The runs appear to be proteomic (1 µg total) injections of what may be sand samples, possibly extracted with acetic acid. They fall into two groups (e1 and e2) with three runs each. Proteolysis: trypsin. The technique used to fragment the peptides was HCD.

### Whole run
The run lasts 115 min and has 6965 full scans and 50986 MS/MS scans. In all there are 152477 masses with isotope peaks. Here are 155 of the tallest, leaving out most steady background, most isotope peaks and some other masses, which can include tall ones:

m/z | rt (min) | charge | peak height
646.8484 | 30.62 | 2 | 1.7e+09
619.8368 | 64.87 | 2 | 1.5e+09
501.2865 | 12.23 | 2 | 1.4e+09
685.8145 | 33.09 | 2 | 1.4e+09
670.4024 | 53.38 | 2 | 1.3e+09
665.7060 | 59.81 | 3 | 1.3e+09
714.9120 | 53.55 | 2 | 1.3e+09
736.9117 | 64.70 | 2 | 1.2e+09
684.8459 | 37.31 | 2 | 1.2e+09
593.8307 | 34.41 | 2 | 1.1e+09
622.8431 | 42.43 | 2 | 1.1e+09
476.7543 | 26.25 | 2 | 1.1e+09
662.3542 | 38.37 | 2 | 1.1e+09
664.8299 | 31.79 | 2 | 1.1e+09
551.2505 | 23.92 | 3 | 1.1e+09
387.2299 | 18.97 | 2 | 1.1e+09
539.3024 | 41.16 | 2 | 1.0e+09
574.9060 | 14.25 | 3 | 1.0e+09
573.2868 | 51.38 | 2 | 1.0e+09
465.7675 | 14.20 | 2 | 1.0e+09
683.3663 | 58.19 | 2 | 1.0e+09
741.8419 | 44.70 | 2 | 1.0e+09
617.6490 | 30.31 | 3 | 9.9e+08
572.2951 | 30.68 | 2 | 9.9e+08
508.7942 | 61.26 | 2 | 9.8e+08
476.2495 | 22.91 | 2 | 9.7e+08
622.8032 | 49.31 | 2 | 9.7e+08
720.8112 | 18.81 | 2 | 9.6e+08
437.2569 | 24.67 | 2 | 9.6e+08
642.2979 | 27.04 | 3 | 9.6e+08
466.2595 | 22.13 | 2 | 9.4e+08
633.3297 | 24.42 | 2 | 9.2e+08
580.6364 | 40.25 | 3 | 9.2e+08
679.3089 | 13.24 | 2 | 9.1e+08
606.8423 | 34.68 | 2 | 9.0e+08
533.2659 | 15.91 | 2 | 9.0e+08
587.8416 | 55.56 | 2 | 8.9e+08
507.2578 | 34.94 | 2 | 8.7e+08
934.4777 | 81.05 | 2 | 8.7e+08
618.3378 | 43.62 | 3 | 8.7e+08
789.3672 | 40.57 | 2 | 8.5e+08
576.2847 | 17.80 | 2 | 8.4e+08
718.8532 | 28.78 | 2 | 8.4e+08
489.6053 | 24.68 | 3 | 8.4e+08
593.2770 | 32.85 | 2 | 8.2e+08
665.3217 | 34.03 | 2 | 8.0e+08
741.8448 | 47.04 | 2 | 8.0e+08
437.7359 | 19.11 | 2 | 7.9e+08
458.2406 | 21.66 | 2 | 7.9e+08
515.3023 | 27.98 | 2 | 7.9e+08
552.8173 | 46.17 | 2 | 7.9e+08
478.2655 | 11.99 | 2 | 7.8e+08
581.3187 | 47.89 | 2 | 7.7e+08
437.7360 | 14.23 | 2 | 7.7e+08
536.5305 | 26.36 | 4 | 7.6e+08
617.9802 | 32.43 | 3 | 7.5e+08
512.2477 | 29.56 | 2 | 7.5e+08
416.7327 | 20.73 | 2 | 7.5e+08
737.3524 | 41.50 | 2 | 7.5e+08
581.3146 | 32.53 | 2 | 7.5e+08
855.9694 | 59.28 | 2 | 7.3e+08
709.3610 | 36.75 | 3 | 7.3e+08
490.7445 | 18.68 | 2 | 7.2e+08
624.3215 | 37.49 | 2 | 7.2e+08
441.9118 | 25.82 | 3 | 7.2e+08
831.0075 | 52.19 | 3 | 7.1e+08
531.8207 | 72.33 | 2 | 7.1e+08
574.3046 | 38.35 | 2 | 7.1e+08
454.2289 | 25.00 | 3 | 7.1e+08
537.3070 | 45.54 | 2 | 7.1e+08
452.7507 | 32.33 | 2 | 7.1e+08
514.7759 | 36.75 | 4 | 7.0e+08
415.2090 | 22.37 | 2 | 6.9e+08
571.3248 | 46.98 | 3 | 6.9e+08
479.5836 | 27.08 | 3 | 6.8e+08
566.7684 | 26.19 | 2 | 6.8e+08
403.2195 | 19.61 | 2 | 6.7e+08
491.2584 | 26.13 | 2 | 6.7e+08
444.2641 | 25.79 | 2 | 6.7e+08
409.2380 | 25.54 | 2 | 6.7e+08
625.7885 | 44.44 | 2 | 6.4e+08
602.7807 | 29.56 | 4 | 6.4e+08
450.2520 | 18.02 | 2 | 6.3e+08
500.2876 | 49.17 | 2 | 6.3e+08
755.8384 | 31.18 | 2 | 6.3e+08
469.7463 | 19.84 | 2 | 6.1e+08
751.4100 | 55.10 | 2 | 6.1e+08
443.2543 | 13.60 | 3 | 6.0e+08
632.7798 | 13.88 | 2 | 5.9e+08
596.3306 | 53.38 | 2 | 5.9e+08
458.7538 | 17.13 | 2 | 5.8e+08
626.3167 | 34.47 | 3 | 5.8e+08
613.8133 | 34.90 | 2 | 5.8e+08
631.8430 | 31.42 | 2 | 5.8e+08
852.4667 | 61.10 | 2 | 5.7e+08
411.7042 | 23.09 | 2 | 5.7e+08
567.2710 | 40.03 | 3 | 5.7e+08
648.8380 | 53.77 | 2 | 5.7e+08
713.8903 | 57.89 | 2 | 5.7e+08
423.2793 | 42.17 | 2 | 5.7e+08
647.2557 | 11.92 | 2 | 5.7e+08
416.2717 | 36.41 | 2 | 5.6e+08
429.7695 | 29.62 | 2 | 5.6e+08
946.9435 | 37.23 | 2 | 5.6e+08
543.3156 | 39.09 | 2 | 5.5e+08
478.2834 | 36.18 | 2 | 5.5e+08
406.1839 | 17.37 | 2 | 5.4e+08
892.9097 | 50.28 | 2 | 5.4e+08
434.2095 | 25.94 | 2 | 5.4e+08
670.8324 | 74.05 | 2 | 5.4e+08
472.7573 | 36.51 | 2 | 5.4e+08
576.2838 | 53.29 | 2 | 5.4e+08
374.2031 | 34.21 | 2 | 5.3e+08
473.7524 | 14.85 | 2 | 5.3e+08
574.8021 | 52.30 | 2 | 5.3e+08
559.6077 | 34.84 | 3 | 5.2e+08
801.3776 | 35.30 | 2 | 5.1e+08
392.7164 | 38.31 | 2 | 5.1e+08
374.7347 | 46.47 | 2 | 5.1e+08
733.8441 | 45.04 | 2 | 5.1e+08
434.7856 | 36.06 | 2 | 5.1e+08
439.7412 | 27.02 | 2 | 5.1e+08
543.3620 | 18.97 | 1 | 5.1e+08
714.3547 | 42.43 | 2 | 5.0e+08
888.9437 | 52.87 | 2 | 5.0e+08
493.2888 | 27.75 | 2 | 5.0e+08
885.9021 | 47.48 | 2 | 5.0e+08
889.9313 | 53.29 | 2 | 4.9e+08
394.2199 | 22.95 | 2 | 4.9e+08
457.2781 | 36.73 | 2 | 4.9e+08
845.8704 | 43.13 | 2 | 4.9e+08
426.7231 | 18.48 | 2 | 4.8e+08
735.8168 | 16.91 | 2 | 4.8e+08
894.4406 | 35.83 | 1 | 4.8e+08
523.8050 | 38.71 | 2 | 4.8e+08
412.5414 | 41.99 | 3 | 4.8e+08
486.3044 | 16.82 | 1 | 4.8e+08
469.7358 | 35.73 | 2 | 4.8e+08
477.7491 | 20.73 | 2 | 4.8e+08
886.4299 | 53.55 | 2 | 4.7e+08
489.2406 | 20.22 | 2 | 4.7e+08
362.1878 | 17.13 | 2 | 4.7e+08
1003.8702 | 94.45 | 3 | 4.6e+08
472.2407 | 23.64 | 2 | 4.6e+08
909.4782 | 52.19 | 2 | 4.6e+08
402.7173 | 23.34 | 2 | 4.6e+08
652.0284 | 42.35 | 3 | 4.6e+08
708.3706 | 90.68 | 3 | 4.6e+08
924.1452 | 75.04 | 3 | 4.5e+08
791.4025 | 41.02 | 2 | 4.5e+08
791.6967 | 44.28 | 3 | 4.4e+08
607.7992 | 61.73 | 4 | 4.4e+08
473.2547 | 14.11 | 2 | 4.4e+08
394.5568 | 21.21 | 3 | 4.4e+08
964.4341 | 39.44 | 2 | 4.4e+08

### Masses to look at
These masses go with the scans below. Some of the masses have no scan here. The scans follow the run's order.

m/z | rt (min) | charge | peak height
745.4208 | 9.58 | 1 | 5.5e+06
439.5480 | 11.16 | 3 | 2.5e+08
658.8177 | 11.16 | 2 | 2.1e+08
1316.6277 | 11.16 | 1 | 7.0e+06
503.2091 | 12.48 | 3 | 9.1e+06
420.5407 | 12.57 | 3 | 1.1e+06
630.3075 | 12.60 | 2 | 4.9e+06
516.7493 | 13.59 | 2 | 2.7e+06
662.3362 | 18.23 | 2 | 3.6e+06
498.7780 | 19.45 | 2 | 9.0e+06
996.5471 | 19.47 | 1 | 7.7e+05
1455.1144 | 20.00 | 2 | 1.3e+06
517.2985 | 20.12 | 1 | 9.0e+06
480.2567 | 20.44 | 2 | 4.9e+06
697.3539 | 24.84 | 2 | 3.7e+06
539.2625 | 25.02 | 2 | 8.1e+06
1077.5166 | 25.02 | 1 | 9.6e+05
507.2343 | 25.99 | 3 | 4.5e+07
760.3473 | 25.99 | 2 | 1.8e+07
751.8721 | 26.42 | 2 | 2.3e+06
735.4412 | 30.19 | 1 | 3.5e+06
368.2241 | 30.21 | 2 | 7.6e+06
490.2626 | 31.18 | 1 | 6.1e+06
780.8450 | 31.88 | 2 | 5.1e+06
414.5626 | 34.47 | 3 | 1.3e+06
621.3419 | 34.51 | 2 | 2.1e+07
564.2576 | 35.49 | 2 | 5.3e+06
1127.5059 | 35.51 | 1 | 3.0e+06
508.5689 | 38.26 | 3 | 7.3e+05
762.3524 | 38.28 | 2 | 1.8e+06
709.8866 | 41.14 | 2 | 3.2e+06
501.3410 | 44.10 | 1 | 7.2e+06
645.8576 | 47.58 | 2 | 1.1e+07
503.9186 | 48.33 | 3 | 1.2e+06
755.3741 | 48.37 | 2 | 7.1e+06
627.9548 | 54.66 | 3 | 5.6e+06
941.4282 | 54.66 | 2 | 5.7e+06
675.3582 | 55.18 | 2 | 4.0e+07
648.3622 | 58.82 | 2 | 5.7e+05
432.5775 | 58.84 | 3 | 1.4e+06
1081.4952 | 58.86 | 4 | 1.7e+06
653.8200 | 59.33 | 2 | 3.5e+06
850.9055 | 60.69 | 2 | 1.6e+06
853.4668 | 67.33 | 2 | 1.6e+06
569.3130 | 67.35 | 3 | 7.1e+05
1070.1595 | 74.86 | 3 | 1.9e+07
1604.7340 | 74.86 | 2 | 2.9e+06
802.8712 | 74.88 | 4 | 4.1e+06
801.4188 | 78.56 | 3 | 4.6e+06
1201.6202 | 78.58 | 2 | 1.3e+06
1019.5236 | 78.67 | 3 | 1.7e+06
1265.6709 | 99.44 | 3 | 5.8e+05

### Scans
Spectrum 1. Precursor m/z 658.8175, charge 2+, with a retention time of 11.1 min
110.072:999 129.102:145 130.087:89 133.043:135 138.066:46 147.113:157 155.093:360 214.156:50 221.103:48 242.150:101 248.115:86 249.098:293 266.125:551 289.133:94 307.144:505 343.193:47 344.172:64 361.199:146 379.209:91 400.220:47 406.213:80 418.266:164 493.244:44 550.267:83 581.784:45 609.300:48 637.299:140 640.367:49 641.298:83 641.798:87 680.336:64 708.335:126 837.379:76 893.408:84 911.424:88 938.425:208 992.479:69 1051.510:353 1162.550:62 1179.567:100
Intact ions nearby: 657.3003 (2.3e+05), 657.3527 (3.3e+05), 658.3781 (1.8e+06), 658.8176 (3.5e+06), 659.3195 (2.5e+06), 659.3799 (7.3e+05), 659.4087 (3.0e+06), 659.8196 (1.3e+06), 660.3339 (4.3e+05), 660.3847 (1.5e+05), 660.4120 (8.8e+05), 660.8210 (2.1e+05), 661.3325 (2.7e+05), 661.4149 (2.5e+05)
Fragment ions:
- 147.113: y1 +K
- 307.144: y2 +C[+57.0215]
- 406.213: y3 +V
- 493.244: y4 +S
- 550.267: y5 +G
- 637.299: y6 +S
- 708.335: y7 +A
- 837.379: y8 +E
- 938.425: y9 +T
- 1051.510: y10 +L
- 1179.567: y11 +Q
- 266.125: b2 +HQ
- 379.209: b3 +L
- 609.300: b5 +TE
- 680.336: b6 +A
- 911.424: b9 +SGS
- 129.102: y1-18
- 130.087: y1-17
- 289.133: y2-18
- 1162.550: y11-17
- 248.115: b2-18
- 249.098: b2-17
- 361.199: b3-18
- 893.408: b9-18
- 992.479: b10-18
- 214.156: QL-28 internal
- 242.150: QL internal
- 110.072: immonium H
- 133.043: immonium C(cam)
Interpretation: HQLTEASGSVC[+57.0215]K - secure, 99%

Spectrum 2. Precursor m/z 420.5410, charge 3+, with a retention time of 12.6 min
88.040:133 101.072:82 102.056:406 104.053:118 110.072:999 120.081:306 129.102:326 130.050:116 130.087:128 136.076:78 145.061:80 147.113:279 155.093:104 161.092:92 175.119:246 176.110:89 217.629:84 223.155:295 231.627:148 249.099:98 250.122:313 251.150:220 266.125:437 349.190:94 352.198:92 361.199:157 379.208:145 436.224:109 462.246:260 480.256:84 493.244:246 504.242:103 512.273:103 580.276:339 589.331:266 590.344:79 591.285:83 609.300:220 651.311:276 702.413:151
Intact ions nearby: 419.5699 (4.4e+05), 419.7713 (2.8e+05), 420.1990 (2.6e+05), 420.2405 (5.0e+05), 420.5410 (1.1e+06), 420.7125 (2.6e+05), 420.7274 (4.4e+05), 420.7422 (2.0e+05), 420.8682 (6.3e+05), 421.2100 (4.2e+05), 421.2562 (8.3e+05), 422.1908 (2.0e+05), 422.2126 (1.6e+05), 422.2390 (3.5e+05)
Relative to scan 1, this peptide measures about 57.02 Da lighter. Recurring here: that scan's b2, b3, b5 and y1. Moved by the same mass: scan 1's y2 to 250.122, y3 to 349.190, y4 to 436.224, y5 to 493.244, y6 to 580.276.
Fragment ions:
- 147.113: y1 +K
- 250.122: y2 +C
- 349.190: y3 +V
- 436.224: y4 +S
- 493.244: y5 +G
- 580.276: y6 +S
- 651.311: y7 +A
- 266.125: b2 +HQ
- 379.208: b3 +L
- 480.256: b4 +T
- 609.300: b5 +E
- 129.102: y1-18
- 130.087: y1-17
- 249.099: b2-17
- 361.199: b3-18
- 462.246: b4-18
- 231.627: b4-18^2+
- 591.285: b5-18
- 145.061: SG internal
- 101.072: immonium Q
- 102.056: immonium E
- 110.072: immonium H
Interpretation: HQLTEASGSVCK - secure, 99%

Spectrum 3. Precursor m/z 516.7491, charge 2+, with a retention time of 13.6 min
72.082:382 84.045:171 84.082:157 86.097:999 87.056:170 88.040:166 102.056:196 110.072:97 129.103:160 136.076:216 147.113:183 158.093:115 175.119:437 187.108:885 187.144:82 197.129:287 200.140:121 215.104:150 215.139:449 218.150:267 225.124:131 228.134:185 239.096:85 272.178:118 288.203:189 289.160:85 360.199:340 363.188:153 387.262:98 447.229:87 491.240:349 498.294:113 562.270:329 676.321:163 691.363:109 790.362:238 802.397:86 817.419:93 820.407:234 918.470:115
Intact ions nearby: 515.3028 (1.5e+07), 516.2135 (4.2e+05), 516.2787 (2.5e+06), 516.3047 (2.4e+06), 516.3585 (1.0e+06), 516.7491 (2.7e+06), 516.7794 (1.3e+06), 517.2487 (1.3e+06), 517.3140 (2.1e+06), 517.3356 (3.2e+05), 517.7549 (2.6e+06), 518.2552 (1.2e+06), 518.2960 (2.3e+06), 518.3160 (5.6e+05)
Fragment ions:
- 175.119: y1 +R
- 289.160: y2 +N
- 360.199: y3 +A
- 491.240: y4 +M
- 676.321: y6 +NA
- 790.362: y7 +N
- 158.093: y1-17
- 225.124: b2-18
- 102.056: a1
- 215.139: a2
- 200.140: LN-28 internal
- 228.134: LN internal
- 84.045: immonium E-18
- 86.097: immonium L/I
- 87.056: immonium N
Interpretation: ELNNAMANR - secure, 99%

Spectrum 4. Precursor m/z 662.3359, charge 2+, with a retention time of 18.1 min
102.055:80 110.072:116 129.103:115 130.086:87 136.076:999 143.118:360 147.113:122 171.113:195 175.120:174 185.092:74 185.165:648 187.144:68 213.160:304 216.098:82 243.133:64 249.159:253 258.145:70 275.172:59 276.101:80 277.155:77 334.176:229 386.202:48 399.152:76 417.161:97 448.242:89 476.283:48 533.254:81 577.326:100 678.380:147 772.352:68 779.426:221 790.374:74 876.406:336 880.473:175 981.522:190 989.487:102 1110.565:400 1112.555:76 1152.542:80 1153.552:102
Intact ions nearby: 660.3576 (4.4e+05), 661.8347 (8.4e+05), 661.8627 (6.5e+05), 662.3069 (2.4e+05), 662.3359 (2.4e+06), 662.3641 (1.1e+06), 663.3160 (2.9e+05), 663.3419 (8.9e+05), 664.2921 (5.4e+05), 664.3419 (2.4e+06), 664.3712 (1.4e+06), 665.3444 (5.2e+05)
Fragment ions: none made
Interpretation: no confident match

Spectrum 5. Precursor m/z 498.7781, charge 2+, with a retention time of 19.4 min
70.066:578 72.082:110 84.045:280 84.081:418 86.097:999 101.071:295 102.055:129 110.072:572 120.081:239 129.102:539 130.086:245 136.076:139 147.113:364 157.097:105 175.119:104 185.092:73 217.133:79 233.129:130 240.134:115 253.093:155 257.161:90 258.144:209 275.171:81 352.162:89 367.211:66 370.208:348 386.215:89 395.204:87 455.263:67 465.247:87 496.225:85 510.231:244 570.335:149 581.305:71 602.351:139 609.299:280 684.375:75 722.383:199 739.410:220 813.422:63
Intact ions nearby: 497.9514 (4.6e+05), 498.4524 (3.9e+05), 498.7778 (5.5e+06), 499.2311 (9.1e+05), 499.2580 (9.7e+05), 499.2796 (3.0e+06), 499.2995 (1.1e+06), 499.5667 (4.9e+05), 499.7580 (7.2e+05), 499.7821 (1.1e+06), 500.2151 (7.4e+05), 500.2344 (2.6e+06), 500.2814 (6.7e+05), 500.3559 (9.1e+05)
Fragment ions:
- 147.113: y1 +K
- 275.171: y2 +Q
- 602.351: y5 +DVL
- 739.410: y6 +H
- 370.208: y6^2+
- 455.263: y8^2+ +GI
- 258.144: b3 +SGI
- 395.204: b4 +H
- 510.231: b5 +D
- 609.299: b6 +V
- 722.383: b7 +L
- 129.102: y1-18
- 130.086: y1-17
- 257.161: y2-18
- 240.134: b3-18
- 367.211: a4
- 581.305: a6
- 253.093: HD internal
- 352.162: HDV internal
- 465.247: IHDV internal
- 72.082: immonium V
- 84.045: immonium Q-17
- 84.081: immonium K-17
- 86.097: immonium L/I
- 101.071: immonium Q
- 110.072: immonium H
Interpretation: SGIHDVLQK - secure, 99%

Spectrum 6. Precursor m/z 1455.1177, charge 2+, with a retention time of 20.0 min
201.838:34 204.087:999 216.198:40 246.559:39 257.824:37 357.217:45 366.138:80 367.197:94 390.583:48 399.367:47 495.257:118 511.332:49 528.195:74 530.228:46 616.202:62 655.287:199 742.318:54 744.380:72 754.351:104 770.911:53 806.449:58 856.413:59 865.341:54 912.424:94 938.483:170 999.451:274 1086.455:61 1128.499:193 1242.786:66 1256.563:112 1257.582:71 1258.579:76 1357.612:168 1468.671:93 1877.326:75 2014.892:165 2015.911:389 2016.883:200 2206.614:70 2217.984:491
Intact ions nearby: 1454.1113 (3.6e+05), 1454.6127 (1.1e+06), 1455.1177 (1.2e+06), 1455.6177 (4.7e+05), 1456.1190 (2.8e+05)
Fragment ions:
- 367.197: y3 +GYK
- 495.257: y5 +GA
- 655.287: y6 +C[+57.0215]
- 754.351: y7 +V
- 912.424: y9 +GT
- 999.451: y10 +S
- 1128.499: y11 +E
- 1256.563: y12 +Q
- 1357.612: y13 +T
- 742.318: b7-17
- 1086.455: b10-17
- 204.087: HexNAc
- 366.138: HexHexNAc
- 528.195: Hex2HexNAc
- 2014.892: Y0
- 2217.984: Y1
- 2015.911: Y0 isotope
Interpretation: IAAC[+57.0215]N[+892.3172]QTQESGTVC[+57.0215]GAGYK picked at isotope +2 - probable, 90%

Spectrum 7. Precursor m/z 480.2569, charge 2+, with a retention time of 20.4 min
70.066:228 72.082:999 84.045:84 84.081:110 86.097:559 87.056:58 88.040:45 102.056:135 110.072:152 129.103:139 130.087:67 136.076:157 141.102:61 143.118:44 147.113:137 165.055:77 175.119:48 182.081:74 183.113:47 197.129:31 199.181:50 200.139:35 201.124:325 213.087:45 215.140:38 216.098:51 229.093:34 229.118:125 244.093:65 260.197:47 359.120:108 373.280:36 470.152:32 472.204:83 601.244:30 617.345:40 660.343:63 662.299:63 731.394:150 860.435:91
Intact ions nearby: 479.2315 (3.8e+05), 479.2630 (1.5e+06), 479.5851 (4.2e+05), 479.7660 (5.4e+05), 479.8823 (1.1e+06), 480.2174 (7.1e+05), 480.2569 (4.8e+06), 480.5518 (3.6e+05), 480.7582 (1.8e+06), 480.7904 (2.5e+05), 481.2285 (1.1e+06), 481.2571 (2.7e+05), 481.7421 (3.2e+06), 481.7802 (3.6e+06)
Fragment ions:
- 147.113: y1 +K
- 260.197: y2 +I
- 373.280: y3 +L
- 617.345: y5 +ED
- 731.394: y6 +N
- 860.435: y7 +E
- 229.118: b2 +VE
- 472.204: b4 +NE
- 129.103: y1-18
- 130.087: y1-17
- 201.124: a2
- 216.098: EN-28 internal
- 244.093: EN internal
- 359.120: NED internal
- 72.082: immonium V
- 84.045: immonium E-18
- 84.081: immonium K-17
- 86.097: immonium L/I
- 87.056: immonium N
- 88.040: immonium D
- 102.056: immonium E
Interpretation: VENEDLIK - secure, 99%

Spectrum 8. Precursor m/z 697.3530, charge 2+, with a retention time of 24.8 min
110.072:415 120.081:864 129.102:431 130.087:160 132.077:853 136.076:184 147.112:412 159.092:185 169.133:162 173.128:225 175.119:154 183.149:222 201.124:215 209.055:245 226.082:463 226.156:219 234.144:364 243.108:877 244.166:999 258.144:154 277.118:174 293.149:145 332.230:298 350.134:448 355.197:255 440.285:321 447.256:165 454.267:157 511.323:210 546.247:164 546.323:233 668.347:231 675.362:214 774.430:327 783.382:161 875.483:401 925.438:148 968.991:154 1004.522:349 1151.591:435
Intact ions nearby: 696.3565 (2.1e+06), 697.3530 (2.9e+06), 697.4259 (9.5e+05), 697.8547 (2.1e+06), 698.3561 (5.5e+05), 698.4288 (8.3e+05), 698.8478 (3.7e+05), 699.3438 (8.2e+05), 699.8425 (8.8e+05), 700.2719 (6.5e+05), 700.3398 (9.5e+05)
Fragment ions:
- 147.112: y1 +K
- 332.230: y3 +GK
- 447.256: y4 +D
- 546.323: y5 +V
- 675.362: y6 +E
- 774.430: y7 +V
- 875.483: y8 +T
- 1004.522: y9 +E
- 1151.591: y10 +F
- 243.108: b2 +NQ
- 129.102: y1-18
- 130.087: y1-17
- 226.082: b2-17
- 173.128: TV-28 internal
- 201.124: TV internal
- 277.118: FE internal
- 120.081: immonium F
Interpretation: NQFETVEVDGKK - secure, 99%

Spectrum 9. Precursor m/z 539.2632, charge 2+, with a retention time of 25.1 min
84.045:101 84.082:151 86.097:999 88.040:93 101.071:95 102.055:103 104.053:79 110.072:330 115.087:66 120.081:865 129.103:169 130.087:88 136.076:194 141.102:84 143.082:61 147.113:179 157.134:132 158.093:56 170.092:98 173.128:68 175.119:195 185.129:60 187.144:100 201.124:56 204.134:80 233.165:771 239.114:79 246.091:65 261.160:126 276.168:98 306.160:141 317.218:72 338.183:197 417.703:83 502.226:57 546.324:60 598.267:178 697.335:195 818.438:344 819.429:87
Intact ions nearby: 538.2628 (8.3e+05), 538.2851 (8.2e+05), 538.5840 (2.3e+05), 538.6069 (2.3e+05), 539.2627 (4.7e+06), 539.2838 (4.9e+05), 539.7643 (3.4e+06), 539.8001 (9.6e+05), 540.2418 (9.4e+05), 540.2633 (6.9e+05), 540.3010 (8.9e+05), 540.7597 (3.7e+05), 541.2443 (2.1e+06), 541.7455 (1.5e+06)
Fragment ions:
- 175.119: y1 +R
- 306.160: y2 +M
- 598.267: y4 +YE
- 697.335: y5 +V
- 417.703: y6^2+ +H
- 143.082: b2 +AA
- 158.093: y1-17
- 115.087: a2
- 338.183: THV internal
- 84.045: immonium E-18
- 102.055: immonium E
- 104.053: immonium M
- 110.072: immonium H
- 136.076: immonium Y
Interpretation: AATHVYEMR - secure, 99%

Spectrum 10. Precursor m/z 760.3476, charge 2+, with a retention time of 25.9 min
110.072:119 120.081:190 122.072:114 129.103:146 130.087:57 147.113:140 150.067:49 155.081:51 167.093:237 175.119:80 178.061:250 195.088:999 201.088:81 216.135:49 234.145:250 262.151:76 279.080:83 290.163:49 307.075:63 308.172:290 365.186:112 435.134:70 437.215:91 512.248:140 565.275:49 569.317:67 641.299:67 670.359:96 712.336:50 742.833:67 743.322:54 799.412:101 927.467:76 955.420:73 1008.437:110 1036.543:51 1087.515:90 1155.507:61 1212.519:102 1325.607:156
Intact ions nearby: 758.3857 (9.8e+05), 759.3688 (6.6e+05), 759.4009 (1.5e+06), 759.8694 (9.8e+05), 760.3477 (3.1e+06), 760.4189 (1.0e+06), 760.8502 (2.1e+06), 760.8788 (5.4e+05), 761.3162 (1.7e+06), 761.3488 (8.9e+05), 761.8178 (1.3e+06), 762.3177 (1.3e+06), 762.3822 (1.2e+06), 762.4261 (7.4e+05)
Fragment ions:
- 147.113: y1 +K
- 234.145: y2 +S
- 365.186: y3 +M
- 641.299: y5 +EF
- 712.336: y6 +A
- 955.420: y8 +NE
- 1212.519: y10 +EQ
- 1325.607: y11 +L
- 195.088: b2 +GH
- 308.172: b3 +L
- 437.215: b4 +E
- 565.275: b5 +Q
- 1008.437: b9
- 1155.507: b10 +F
- 129.103: y1-18
- 130.087: y1-17
- 216.135: y2-18
- 290.163: b3-18
- 167.093: a2
- 201.088: EA internal
- 110.072: immonium H
- 120.081: immonium F
Interpretation: GHLEQNEAEFMSK - secure, 99%

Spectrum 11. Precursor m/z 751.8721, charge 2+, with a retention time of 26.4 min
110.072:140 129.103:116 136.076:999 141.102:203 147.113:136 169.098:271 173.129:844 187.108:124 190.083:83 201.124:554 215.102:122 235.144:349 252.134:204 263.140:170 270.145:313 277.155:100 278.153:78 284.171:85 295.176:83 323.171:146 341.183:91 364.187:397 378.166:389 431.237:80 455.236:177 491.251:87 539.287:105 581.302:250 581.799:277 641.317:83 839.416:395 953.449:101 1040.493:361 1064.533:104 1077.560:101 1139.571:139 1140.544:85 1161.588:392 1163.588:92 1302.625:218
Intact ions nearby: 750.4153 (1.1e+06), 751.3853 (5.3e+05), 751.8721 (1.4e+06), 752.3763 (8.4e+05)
Fragment ions:
- 147.113: y1 +K
- 284.171: y2 +H
- 455.236: y4 +GN
- 641.317: y5 +W
- 839.416: y7 +PT
- 1040.493: y9 +SN
- 1302.625: y11 +YV
- 201.124: b2 +TV
- 364.187: b3 +Y
- 129.103: y1-18
- 173.129: a2
- 169.098: VS-18 internal
- 187.108: VS internal
- 235.144: VY-28 internal
- 263.140: VY internal
- 110.072: immonium H
- 136.076: immonium Y
Interpretation: TVYVSNPTWGNHK - secure, 99%

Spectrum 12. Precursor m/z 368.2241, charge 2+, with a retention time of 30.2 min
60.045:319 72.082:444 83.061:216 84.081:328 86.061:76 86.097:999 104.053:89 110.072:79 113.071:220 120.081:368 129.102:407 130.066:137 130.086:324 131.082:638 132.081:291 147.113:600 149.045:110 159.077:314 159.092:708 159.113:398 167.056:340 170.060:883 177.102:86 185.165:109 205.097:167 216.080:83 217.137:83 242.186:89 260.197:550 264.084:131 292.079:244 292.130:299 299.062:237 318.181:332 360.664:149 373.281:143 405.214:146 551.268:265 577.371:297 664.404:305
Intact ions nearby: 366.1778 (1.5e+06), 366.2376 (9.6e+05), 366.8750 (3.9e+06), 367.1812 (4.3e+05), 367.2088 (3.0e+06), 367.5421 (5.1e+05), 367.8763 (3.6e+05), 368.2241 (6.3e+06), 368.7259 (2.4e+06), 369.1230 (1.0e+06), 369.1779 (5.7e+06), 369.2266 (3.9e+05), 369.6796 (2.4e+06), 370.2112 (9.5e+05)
Fragment ions:
- 147.113: y1 +K
- 260.197: y2 +L
- 373.281: y3 +L
- 577.371: y5 +GF
- 664.404: y6 +S
- 159.077: b2 +AS
- 129.102: y1-18
- 130.086: y1-17
- 242.186: y2-18
- 131.082: a2
- 292.130: SGF internal
- 318.181: GFL internal
- 405.214: SGFL internal
- 60.045: immonium S
- 84.081: immonium K-17
- 86.097: immonium L/I
- 120.081: immonium F
Interpretation: ASGFLLK - secure, 99%

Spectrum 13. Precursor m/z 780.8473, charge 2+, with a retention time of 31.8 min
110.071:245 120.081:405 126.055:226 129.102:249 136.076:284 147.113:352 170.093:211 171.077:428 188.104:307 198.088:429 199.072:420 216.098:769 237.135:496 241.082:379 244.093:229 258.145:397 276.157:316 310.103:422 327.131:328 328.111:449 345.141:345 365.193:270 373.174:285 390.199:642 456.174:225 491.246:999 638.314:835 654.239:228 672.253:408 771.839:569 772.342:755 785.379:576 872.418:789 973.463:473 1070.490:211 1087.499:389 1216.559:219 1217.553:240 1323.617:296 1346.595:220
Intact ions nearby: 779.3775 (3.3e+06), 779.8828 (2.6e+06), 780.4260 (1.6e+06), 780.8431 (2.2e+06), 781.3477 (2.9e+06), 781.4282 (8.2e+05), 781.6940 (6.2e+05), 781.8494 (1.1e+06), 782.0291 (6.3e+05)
Fragment ions:
- 147.113: y1 +K
- 276.157: y2 +E
- 390.199: y3 +N
- 491.246: y4 +T
- 638.314: y5 +F
- 785.379: y6 +F
- 872.418: y7 +S
- 973.463: y8 +T
- 1087.499: y9 +N
- 1216.559: y10 +E
- 216.098: b2 +QS
- 345.141: b3 +E
- 129.102: y1-18
- 258.145: y2-18
- 373.174: y3-17
- 198.088: b2-18
- 199.072: b2-17
- 327.131: b3-18
- 328.111: b3-17
- 456.174: b4-18
- 672.253: b6-17
- 188.104: a2
- 771.839: prec-18^2+
- 244.093: EN internal
- 120.081: immonium F
- 772.342: prec-18^2+ isotope
- 1217.553: y10 isotope
Interpretation: QSEENTSFFTNEK - secure, 99%

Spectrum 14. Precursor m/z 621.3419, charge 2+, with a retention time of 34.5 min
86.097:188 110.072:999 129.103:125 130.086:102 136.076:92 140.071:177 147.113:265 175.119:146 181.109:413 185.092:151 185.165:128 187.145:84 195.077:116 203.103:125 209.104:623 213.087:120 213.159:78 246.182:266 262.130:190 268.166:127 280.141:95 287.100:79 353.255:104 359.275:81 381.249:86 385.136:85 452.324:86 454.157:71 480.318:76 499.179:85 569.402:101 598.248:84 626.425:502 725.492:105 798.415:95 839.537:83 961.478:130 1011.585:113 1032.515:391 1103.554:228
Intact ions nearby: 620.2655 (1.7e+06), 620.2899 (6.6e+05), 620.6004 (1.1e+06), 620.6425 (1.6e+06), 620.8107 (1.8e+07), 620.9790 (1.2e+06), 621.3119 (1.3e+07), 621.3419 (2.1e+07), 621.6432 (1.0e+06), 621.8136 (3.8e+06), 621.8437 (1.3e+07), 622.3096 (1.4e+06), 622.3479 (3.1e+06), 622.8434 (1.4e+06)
Fragment ions:
- 147.113: y1 +K
- 246.182: y2 +V
- 569.402: y5 +PLI
- 626.425: y6 +G
- 725.492: y7 +V
- 839.537: y8 +N
- 1011.585: y10 +GD
- 129.103: y1-18
- 130.086: y1-17
- 213.087: b2-18
- 385.136: b4-18
- 499.179: b5-18
- 598.248: b6-18
- 203.103: a2
- 268.166: GPL internal
- 287.100: GDN internal
- 381.249: GPLI internal
- 86.097: immonium L/I
Interpretation: ETGDNVGPLIVK - secure, 99%

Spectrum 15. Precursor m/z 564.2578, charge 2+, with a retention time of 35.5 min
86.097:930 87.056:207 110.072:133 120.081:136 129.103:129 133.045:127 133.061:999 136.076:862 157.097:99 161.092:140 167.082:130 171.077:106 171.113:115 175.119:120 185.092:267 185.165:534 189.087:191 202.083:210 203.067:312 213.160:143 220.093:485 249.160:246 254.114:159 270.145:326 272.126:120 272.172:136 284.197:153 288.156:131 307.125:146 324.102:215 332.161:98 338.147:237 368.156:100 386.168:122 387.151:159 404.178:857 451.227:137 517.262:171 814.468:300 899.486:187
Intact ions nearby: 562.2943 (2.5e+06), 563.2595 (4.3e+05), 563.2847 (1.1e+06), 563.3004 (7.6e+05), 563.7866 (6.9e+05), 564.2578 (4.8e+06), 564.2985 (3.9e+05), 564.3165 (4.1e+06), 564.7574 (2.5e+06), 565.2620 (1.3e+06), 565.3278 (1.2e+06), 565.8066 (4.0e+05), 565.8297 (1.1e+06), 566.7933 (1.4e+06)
Fragment ions:
- 133.061: y1 +N
- 220.093: y2 +S
- 307.125: y3 +S
- 404.178: y4 +P
- 517.262: y5 +L
- 189.087: b2 +TS
- 288.156: b3 +V
- 202.083: y2-18
- 203.067: y2-17
- 386.168: y4-18
- 387.151: y4-17
- 171.077: b2-18
- 270.145: b3-18
- 161.092: a2
- 157.097: PS-28 internal
- 167.082: PS-18 internal
- 185.092: PS internal
- 254.114: PSS-18 internal
- 272.126: PSS internal
- 324.102: YC[+57.0215] internal
- 86.097: immonium L/I
- 87.056: immonium N
- 136.076: immonium Y
Interpretation: TSVYC[+57.0215]LPSSN - secure, 99%

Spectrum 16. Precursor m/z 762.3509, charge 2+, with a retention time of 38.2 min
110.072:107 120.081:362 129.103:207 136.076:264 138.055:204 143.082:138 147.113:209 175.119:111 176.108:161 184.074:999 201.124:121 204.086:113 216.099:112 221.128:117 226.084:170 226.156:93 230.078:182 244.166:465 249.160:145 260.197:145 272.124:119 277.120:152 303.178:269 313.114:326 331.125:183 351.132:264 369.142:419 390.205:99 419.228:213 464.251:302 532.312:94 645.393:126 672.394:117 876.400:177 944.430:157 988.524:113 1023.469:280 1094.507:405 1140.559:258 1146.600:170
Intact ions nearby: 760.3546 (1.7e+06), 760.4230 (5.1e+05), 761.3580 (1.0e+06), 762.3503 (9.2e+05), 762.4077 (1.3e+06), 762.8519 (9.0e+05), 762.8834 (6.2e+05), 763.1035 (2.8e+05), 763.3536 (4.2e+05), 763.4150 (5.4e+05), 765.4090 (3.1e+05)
Fragment ions:
- 175.119: y1 +R
- 303.178: y2 +Q
- 876.400: y7
- 1023.469: y8 +F
- 1094.507: y9 +A
- 230.078: b2 +NN[+0.9840]
- 331.125: b3 +T
- 313.114: b3-18
- 419.228: TVAF internal
- 120.081: immonium F
Interpretation: NN[+0.9840]TVAFMQAQDQR - probable, 85%; alternatively N[+0.9840]NTVAFMQAQDQR - outside chance, 15%
The site of the modification is ambiguous.

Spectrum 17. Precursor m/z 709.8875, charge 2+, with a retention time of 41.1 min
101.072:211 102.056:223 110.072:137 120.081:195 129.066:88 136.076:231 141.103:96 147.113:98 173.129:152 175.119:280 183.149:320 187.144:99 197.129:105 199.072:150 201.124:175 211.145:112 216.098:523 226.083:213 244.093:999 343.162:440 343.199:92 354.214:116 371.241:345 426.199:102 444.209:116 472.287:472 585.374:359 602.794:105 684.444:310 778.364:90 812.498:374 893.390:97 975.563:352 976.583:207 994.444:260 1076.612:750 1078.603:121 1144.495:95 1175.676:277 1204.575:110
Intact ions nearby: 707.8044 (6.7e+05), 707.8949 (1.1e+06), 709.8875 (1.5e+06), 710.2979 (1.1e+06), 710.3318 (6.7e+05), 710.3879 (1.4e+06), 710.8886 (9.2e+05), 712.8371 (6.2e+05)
Fragment ions:
- 175.119: y1 +R
- 371.241: y3 +PV
- 472.287: y4 +T
- 585.374: y5 +L
- 684.444: y6 +V
- 812.498: y7 +Q
- 975.563: y8 +Y
- 1076.612: y9 +T
- 1175.676: y10 +V
- 244.093: b2 +NE
- 343.162: b3 +V
- 444.209: b4 +T
- 354.214: y3-17
- 226.083: b2-18
- 426.199: b4-18
- 216.098: a2
- 173.129: VT-28 internal
- 197.129: PV internal
- 201.124: VT internal
- 101.072: immonium Q
- 102.056: immonium E
- 136.076: immonium Y
Interpretation: NEVTYQVLTPVR - secure, 99%

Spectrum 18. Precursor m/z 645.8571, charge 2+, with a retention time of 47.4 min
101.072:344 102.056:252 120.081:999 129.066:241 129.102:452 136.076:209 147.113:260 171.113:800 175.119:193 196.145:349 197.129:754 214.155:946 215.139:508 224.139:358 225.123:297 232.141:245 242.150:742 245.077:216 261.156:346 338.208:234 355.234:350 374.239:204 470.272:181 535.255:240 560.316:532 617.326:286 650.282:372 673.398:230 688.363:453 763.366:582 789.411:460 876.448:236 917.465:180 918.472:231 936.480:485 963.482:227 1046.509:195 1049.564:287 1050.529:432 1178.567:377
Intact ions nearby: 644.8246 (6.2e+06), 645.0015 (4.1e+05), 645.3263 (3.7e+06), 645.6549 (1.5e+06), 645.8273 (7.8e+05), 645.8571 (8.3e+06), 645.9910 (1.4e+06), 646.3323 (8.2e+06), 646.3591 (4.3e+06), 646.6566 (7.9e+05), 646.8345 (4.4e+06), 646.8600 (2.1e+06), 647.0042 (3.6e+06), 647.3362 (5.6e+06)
Fragment ions:
- 147.113: y1 +K
- 261.156: y2 +N
- 374.239: y3 +L
- 617.326: y6 +GAD
- 688.363: y7 +A
- 789.411: y8 +T
- 936.480: y9 +F
- 1049.564: y10 +L
- 242.150: b2 +QL
- 355.234: b3 +L
- 917.465: b9
- 129.102: y1-18
- 918.472: y9-18
- 224.139: b2-18
- 225.123: b2-17
- 338.208: b3-17
- 101.072: a1
- 214.155: a2
- 129.066: AG internal
- 120.081: immonium F
Interpretation: QLLFTAGADLNK - secure, 99%

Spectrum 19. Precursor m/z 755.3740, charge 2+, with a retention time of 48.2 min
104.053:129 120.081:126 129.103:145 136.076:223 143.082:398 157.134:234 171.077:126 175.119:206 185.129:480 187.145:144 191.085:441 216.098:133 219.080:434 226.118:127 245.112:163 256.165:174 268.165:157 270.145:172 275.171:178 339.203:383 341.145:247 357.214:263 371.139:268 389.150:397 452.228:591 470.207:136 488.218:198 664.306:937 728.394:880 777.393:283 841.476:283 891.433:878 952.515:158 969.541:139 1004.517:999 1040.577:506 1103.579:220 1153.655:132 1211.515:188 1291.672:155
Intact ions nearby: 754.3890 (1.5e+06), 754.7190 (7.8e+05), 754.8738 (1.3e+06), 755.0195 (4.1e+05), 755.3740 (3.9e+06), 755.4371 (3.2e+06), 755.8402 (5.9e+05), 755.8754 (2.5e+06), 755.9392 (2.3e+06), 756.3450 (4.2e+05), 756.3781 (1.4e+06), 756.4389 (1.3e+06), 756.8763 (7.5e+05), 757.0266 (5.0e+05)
Fragment ions:
- 175.119: y1 +R
- 452.228: y4 +GGY
- 664.306: y6 +PD
- 777.393: y7 +L
- 891.433: y8 +N
- 1004.517: y9 +I
- 1103.579: y10 +V
- 1291.672: y12 +ST
- 219.080: b2 +SM
- 389.150: b4-18
- 488.218: b5-18
- 191.085: a2
- 104.053: immonium M
- 136.076: immonium Y
Interpretation: SMSTVINLPDGGYR - secure, 99%

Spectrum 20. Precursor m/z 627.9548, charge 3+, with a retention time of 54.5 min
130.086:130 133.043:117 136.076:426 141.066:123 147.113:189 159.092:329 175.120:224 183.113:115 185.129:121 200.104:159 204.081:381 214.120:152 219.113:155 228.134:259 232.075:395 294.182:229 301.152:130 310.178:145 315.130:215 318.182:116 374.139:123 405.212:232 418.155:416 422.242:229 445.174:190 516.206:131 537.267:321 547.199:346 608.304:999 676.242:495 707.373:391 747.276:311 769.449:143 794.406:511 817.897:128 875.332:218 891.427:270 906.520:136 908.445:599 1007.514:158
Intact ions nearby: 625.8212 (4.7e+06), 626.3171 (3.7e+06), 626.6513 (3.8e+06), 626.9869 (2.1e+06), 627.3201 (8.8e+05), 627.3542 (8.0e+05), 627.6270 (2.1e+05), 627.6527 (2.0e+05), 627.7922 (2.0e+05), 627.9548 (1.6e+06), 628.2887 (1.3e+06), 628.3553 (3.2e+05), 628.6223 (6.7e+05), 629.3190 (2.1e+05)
Fragment ions:
- 147.113: y1 +K
- 294.182: y2 +F
- 422.242: y3 +Q
- 537.267: y4 +D
- 608.304: y5 +A
- 707.373: y6 +V
- 794.406: y7 +S
- 908.445: y8 +N
- 1007.514: y9 +V
- 232.075: b2 +C[+57.0215]A
- 418.155: b3 +W
- 547.199: b4 +E
- 676.242: b5 +E
- 747.276: b6 +A
- 875.332: b7 +Q
- 130.086: y1-17
- 405.212: y3-17
- 891.427: y8-17
- 133.043: a1
- 204.081: a2
- 200.104: AQ internal
- 214.120: VN internal
- 228.134: QV internal
- 301.152: VNS internal
- 315.130: ADQ internal
- 445.174: WEE internal
- 516.206: AWEE internal
- 159.092: immonium W
Interpretation: C[+57.0215]AWEEAQVNSVADQFK - secure, 99%

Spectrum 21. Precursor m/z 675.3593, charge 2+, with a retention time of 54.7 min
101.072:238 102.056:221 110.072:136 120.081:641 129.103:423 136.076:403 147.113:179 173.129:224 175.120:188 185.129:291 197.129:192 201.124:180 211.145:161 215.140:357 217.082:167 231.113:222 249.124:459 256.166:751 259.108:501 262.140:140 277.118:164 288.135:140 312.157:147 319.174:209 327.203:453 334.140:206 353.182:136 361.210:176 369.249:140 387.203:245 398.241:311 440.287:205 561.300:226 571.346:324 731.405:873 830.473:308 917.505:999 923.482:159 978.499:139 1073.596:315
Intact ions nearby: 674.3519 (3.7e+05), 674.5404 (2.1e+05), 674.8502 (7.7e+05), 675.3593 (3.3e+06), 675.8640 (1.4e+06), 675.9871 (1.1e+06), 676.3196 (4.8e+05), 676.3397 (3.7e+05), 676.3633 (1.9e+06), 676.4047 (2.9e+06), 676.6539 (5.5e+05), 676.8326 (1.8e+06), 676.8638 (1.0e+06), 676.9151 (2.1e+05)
Fragment ions:
- 175.120: y1 +R
- 319.174: y3 +SG
- 561.300: y5 +IE
- 731.405: y7 +GL
- 830.473: y8 +V
- 917.505: y9 +S
- 1073.596: y11 +GV
- 277.118: b2 +EF
- 334.140: b3 +G
- 259.108: b2-18
- 102.056: a1
- 249.124: a2
- 217.082: ES internal
- 120.081: immonium F
Interpretation: EFGVSVGLIESGR - secure, 99%

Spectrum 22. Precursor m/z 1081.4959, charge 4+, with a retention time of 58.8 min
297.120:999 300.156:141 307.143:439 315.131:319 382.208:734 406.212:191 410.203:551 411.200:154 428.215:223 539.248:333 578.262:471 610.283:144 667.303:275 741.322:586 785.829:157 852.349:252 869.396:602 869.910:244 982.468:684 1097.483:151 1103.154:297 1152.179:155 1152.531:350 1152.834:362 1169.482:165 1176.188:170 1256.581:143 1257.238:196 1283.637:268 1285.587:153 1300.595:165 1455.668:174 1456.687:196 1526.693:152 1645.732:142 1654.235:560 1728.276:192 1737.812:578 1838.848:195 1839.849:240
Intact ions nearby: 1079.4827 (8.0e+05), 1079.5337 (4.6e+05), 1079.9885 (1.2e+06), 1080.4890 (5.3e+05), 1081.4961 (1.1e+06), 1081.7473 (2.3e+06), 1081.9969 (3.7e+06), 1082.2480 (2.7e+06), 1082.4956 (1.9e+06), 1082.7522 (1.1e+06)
Fragment ions:
- 307.143: y2 +C[+57.0215]K
- 406.212: y3 +V
- 578.262: y5 +GD
- 741.322: y6 +Y
- 869.396: y7 +Q
- 982.468: y8 +L
- 1283.637: y11 +TTV
- 1455.668: y13 +GD
- 1526.693: y14 +A
- 1737.812: y16 +PN
- 1838.848: y17 +T
- 1654.235: y30^2+
- 1103.154: y30^3+
- 315.131: b3 +EQG
- 428.215: b4 +L
- 1152.179: b33^3+
- 852.349: y7-17
- 1645.732: y30-17^2+
- 1839.849: y34-17^2+
- 297.120: b3-18
- 410.203: b4-18
- 539.248: b5-18
- 610.283: b6-18
- 667.303: b7-18
- 1152.531: b22-18^2+
- 300.156: GLE internal
Interpretation: EQGLEAGLAFPTGC[+57.0215]SLNHC[+57.0215]AAHYTPNAGDTTVLQYGDVC[+57.0215]K - probable, 90%

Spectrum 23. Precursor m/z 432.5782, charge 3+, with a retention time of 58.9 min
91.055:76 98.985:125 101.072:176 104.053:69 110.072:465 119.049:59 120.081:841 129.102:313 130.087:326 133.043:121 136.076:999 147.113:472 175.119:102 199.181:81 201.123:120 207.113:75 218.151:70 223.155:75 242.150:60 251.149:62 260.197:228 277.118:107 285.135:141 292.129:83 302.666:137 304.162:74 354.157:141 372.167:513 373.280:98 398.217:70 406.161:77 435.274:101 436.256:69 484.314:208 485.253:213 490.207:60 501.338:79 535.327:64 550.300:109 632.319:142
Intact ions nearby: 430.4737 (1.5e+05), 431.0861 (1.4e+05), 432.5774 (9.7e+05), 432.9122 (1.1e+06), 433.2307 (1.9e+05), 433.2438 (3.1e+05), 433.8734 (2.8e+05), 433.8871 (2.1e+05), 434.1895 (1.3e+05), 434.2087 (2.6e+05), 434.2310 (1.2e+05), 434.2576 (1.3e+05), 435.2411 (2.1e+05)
Fragment ions:
- 147.113: y1 +K
- 260.197: y2 +L
- 373.280: y3 +L
- 501.338: y4 +Q
- 372.167: b3 +SFH
- 485.253: b4 +I
- 632.319: b5 +F
- 129.102: y1-18
- 130.087: y1-17
- 484.314: y4-17
- 354.157: b3-18
- 207.113: a2
- 223.155: HI-28 internal
- 242.150: QL internal
- 251.149: HI internal
- 285.135: FH internal
- 292.129: YQ internal
- 398.217: FHI internal
- 101.072: immonium Q
- 110.072: immonium H
- 120.081: immonium F
- 136.076: immonium Y
Interpretation: SFHIFYQLLK - secure, 99%

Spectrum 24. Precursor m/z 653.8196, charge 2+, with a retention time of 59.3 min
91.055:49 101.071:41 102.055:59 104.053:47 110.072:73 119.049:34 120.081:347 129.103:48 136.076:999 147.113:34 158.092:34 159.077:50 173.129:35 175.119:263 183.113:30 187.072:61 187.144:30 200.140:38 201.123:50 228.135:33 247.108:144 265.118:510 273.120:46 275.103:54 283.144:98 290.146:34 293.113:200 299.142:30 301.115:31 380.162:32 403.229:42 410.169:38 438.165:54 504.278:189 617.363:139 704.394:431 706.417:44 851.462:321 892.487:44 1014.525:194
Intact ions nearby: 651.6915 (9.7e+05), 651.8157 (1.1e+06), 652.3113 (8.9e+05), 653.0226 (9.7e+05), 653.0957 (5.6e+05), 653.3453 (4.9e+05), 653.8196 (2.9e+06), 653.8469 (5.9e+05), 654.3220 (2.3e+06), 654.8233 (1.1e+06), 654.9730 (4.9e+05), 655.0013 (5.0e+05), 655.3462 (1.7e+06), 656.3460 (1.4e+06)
Fragment ions:
- 175.119: y1 +R
- 290.146: y2 +D
- 403.229: y3 +L
- 504.278: y4 +T
- 617.363: y5 +I
- 704.394: y6 +S
- 851.462: y7 +F
- 1014.525: y8 +Y
- 293.113: b2 +EY
- 158.092: y1-17
- 273.120: y2-17
- 275.103: b2-18
- 438.165: b3-18
- 102.055: a1
- 265.118: a2
- 173.129: SI-28 internal
- 183.113: SI-18 internal
- 201.123: SI internal
- 120.081: immonium F
- 136.076: immonium Y
Interpretation: EYYFSITLDR - secure, 99%

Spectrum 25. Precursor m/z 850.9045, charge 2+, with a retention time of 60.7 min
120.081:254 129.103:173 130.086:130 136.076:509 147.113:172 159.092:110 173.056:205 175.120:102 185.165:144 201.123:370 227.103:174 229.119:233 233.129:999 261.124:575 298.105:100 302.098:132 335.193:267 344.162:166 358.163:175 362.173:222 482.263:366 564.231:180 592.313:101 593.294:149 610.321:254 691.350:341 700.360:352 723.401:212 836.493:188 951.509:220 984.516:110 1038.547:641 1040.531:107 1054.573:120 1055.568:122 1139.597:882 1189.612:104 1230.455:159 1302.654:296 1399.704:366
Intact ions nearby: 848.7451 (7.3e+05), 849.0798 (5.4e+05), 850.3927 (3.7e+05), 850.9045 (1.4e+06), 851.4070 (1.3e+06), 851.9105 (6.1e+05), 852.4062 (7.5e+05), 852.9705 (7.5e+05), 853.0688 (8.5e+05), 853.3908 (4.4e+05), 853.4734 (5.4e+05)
Fragment ions:
- 147.113: y1 +K
- 335.193: y3 +ST
- 482.263: y4 +F
- 610.321: y5 +Q
- 723.401: y6 +L
- 836.493: y7 +L
- 951.509: y8 +D
- 1038.547: y9 +S
- 1139.597: y10 +T
- 1302.654: y11 +Y
- 1399.704: y12 +P
- 700.360: y12^2+
- 173.056: b2 +DG
- 302.098: b3 +E
- 129.103: y1-18
- 130.086: y1-17
- 592.313: y5-18
- 593.294: y5-17
- 691.350: y12-18^2+
- 201.123: DL-28 internal
- 227.103: EP internal
- 229.119: DL internal
- 233.129: PY-28 internal
- 261.124: PY internal
- 344.162: PYT-18 internal
- 362.173: PYT internal
- 564.231: PYTSD internal
- 120.081: immonium F
- 136.076: immonium Y
Interpretation: DGEPYTSDLLQFSTK - secure, 99%

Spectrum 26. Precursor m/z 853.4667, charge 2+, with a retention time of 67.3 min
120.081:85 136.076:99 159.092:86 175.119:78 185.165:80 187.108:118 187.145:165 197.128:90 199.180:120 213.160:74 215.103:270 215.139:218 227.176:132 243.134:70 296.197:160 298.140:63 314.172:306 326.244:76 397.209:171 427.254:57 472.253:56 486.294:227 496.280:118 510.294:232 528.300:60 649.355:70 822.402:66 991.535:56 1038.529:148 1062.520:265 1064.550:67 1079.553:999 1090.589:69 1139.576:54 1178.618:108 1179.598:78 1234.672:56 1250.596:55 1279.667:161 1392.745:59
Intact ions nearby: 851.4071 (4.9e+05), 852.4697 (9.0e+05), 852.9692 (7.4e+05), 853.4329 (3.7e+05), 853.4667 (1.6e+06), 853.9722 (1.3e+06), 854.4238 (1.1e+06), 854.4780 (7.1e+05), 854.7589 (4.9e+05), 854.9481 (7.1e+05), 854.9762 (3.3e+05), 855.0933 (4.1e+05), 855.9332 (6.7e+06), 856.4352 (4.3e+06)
Fragment ions:
- 175.119: y1 +R
- 472.253: y4 +PAE
- 1079.553: y9
- 1178.618: y10 +V
- 1279.667: y11 +T
- 1392.745: y12 +I
- 215.103: b2 +DV
- 314.172: b3 +V
- 427.254: b4 +I
- 528.300: b5 +T
- 1234.672: b11
- 1062.520: y9-17
- 510.294: b5-18
- 187.108: a2
- 185.165: VI-28 internal
- 187.145: IT-28 internal
- 197.128: VP internal
- 213.160: VI internal
- 215.139: IT internal
- 296.197: VPV internal
- 298.140: PAE internal
- 120.081: immonium F
- 136.076: immonium Y
Interpretation: DVVITVPVYFTPAER - secure, 99%

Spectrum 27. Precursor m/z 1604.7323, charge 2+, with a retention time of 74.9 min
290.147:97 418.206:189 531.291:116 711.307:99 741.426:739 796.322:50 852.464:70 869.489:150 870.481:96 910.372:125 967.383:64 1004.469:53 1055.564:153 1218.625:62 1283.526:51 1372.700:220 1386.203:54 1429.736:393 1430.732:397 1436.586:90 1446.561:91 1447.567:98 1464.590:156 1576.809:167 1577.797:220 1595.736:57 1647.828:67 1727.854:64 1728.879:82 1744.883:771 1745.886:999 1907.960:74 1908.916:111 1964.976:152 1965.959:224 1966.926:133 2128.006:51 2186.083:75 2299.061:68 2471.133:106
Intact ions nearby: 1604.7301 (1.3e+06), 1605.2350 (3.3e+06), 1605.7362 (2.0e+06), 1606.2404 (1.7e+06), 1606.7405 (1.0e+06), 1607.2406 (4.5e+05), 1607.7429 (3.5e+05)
Fragment ions:
- 290.147: y2 +DR
- 418.206: y3 +Q
- 531.291: y4 +I
- 741.426: y6 +PL
- 869.489: y7 +Q
- 1055.564: y8 +W
- 1218.625: y9 +Y
- 1372.700: y11 +PG
- 1429.736: y12 +G
- 1576.809: y13 +F
- 1647.828: y14 +A
- 1744.883: y15 +P
- 1907.960: y16 +Y
- 1964.976: y17 +G
- 2128.006: y18 +Y
- 2299.061: y21 +GGG
- 796.322: b9
- 910.372: b10 +N
- 967.383: b11 +G
- 1464.590: b16
- 852.464: y7-17
- 1727.854: y15-17
- 1283.526: b15-18
- 1446.561: b16-18
- 1447.567: b16-17
- 1436.586: a16
- 1595.736: prec-18^2+
- 1430.732: y12 isotope
- 1745.886: y15 isotope
Interpretation: PSYGGGGYGNGGGYGYPAFGPGYWQPLIQDR - secure, 99%

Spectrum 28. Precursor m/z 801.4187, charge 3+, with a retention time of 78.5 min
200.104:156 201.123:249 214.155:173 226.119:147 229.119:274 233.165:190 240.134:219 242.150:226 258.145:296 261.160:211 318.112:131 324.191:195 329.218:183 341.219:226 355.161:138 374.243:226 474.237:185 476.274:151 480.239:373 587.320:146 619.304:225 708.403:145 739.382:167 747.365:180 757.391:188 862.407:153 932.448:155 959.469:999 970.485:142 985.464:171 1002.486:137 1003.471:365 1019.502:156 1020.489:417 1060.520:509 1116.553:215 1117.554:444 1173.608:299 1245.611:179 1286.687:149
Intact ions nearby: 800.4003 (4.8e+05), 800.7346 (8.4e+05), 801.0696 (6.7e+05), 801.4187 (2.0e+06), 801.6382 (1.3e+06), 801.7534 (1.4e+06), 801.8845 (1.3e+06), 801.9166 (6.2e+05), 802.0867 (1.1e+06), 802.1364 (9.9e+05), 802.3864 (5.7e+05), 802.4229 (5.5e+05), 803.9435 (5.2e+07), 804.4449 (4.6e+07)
Fragment ions:
- 476.274: y4
- 862.407: y7 +QEE
- 959.469: y8 +P
- 480.239: y8^2+
- 1060.520: y9 +T
- 1173.608: y10 +L
- 1286.687: y11 +L
- 229.119: b2 +ID
- 1003.471: b9
- 1116.553: b10 +L
- 258.145: y2-18
- 985.464: b9-18
- 201.123: a2
- 214.155: QL-28 internal
- 226.119: PQ internal
- 242.150: QL internal
- 355.161: PQE internal
- 474.237: PFTQ internal
- 587.320: PFTQL internal
Interpretation: IDSVDPFTQLLLTPQEESIEK - probable, 90%

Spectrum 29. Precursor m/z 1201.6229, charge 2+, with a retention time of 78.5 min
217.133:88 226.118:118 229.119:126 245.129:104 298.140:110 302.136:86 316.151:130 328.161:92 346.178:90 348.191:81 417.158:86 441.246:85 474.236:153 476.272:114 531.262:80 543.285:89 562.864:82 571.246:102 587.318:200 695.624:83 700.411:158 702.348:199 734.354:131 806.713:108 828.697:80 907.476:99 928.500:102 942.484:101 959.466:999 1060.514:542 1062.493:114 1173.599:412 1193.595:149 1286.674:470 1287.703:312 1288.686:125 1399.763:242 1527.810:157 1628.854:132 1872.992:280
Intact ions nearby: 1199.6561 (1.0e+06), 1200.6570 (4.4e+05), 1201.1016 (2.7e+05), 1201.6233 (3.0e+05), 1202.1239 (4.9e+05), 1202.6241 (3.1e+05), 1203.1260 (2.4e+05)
The same neutral mass as scan 28, at another charge and at about the same time. Shared peaks include scan 28's b2, y4, y8, y9, y10 and y11.
Fragment ions:
- 476.272: y4
- 734.354: y6 +EE
- 959.466: y8 +PQ
- 1060.514: y9 +T
- 1173.599: y10 +L
- 1286.674: y11 +L
- 1399.763: y12 +L
- 1527.810: y13 +Q
- 1628.854: y14 +T
- 1872.992: y16 +PF
- 229.119: b2 +ID
- 316.151: b3 +S
- 928.500: y16-17^2+
- 298.140: b3-18
- 217.133: PF-28 internal
- 226.118: PQ internal
- 245.129: PF internal
- 302.136: DSV internal
- 346.178: PFT internal
- 417.158: DSVD internal
- 474.236: PFTQ internal
- 587.318: PFTQL internal
Interpretation: IDSVDPFTQLLLTPQEESIEK - secure, 99%

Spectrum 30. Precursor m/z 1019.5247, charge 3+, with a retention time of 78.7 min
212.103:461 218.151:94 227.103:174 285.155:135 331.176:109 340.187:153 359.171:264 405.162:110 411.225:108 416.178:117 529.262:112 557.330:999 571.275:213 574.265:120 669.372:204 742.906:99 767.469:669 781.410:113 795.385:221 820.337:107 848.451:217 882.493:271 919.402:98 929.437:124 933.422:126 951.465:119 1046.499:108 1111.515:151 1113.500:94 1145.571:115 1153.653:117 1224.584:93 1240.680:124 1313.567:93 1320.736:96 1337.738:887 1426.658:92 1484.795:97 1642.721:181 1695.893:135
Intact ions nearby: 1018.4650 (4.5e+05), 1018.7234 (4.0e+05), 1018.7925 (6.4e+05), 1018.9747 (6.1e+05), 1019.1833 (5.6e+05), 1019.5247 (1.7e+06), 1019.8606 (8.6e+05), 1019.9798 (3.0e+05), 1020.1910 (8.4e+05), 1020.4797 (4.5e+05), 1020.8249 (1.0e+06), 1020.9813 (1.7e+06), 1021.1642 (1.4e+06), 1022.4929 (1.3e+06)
Fragment ions:
- 218.151: y2 +AK
- 557.330: y5 +PEI
- 767.469: y7 +PI
- 882.493: y8 +D
- 1153.653: y11 +GTI
- 1240.680: y12 +S
- 1337.738: y13 +P
- 669.372: y13^2+
- 1484.795: y14 +F
- 742.906: y14^2+
- 1695.893: y16 +PN
- 848.451: y16^2+
- 933.422: b8
- 1046.499: b9 +L
- 1145.571: b10 +V
- 411.225: b4-18
- 212.103: PN internal
- 227.103: PE internal
- 340.187: IPE internal
- 359.171: PNF internal
- 405.162: C[+57.0215]ML internal
- 416.178: DSNV internal
- 571.275: PSGTID internal
Interpretation: LIDSNVC[+57.0215]MLVGSAPNFPSGTIDPIPEIAK picked at isotope +1 - probable, 90%

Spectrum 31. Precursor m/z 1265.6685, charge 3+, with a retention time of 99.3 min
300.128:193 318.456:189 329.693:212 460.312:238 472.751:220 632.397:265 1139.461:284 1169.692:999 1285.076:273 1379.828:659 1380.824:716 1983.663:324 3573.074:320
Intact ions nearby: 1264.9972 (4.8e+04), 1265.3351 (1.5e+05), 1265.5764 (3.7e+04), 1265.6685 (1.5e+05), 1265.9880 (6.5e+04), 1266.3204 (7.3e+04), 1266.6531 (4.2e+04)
Fragment ions:
- 460.312: y4
- 632.397: y6 +TA
- 1169.692: y11
- 1379.828: y13 +PI
- 1380.824: y13 isotope
Interpretation: LSNTLNTLLVDLGLDDDEGTNAEPIPVQNVTASILK picked at isotope +2 - uncertain, 55%

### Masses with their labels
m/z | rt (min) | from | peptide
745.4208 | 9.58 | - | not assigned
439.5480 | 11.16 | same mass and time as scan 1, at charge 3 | HQLTEASGSVC[+57.0215]K
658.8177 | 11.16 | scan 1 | HQLTEASGSVC[+57.0215]K
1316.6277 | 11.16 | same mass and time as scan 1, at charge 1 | HQLTEASGSVC[+57.0215]K
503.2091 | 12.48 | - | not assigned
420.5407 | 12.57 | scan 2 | HQLTEASGSVCK
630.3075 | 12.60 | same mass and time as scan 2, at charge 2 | HQLTEASGSVCK
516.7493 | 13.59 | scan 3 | ELNNAMANR
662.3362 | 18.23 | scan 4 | not assigned
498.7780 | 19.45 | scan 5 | SGIHDVLQK
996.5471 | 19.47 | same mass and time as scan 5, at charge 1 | SGIHDVLQK
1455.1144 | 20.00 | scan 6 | IAAC[+57.0215]N[+892.3172]QTQESGTVC[+57.0215]GAGYK picked at isotope +2
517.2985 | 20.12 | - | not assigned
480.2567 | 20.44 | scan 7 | VENEDLIK
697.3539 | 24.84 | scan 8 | NQFETVEVDGKK
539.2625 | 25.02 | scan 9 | AATHVYEMR
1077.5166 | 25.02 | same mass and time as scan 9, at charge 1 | AATHVYEMR
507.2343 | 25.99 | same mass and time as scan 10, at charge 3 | GHLEQNEAEFMSK
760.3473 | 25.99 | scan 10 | GHLEQNEAEFMSK
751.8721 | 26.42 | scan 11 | TVYVSNPTWGNHK
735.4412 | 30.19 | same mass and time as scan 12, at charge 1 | ASGFLLK
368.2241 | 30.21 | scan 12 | ASGFLLK
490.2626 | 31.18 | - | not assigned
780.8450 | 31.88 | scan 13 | QSEENTSFFTNEK
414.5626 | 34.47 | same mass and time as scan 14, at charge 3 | ETGDNVGPLIVK
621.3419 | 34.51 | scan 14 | ETGDNVGPLIVK
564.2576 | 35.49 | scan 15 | TSVYC[+57.0215]LPSSN
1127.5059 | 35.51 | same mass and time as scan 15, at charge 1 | TSVYC[+57.0215]LPSSN
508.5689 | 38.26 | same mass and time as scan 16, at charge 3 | NN[+0.9840]TVAFMQAQDQR (site uncertain)
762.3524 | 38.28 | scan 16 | NN[+0.9840]TVAFMQAQDQR (site uncertain)
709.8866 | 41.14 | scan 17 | NEVTYQVLTPVR
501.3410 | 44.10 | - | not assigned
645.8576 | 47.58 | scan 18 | QLLFTAGADLNK
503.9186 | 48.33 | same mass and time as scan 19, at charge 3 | SMSTVINLPDGGYR
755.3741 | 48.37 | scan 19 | SMSTVINLPDGGYR
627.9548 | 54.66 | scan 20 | C[+57.0215]AWEEAQVNSVADQFK
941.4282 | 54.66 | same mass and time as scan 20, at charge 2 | C[+57.0215]AWEEAQVNSVADQFK
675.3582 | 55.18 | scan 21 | EFGVSVGLIESGR
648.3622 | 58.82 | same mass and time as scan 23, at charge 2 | SFHIFYQLLK
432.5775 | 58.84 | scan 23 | SFHIFYQLLK
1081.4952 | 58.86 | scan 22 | EQGLEAGLAFPTGC[+57.0215]SLNHC[+57.0215]AAHYTPNAGDTTVLQYGDVC[+57.0215]K
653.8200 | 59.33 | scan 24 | EYYFSITLDR
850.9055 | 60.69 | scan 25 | DGEPYTSDLLQFSTK
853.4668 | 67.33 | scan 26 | DVVITVPVYFTPAER
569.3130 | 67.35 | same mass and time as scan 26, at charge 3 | DVVITVPVYFTPAER
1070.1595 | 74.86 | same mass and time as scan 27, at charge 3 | PSYGGGGYGNGGGYGYPAFGPGYWQPLIQDR
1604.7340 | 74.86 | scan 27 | PSYGGGGYGNGGGYGYPAFGPGYWQPLIQDR
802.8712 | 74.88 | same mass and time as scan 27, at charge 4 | PSYGGGGYGNGGGYGYPAFGPGYWQPLIQDR
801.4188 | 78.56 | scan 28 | IDSVDPFTQLLLTPQEESIEK
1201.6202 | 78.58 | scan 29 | IDSVDPFTQLLLTPQEESIEK
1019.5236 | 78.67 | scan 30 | LIDSNVC[+57.0215]MLVGSAPNFPSGTIDPIPEIAK picked at isotope +1
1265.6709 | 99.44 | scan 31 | LSNTLNTLLVDLGLDDDEGTNAEPIPVQNVTASILK picked at isotope +2 (uncertain)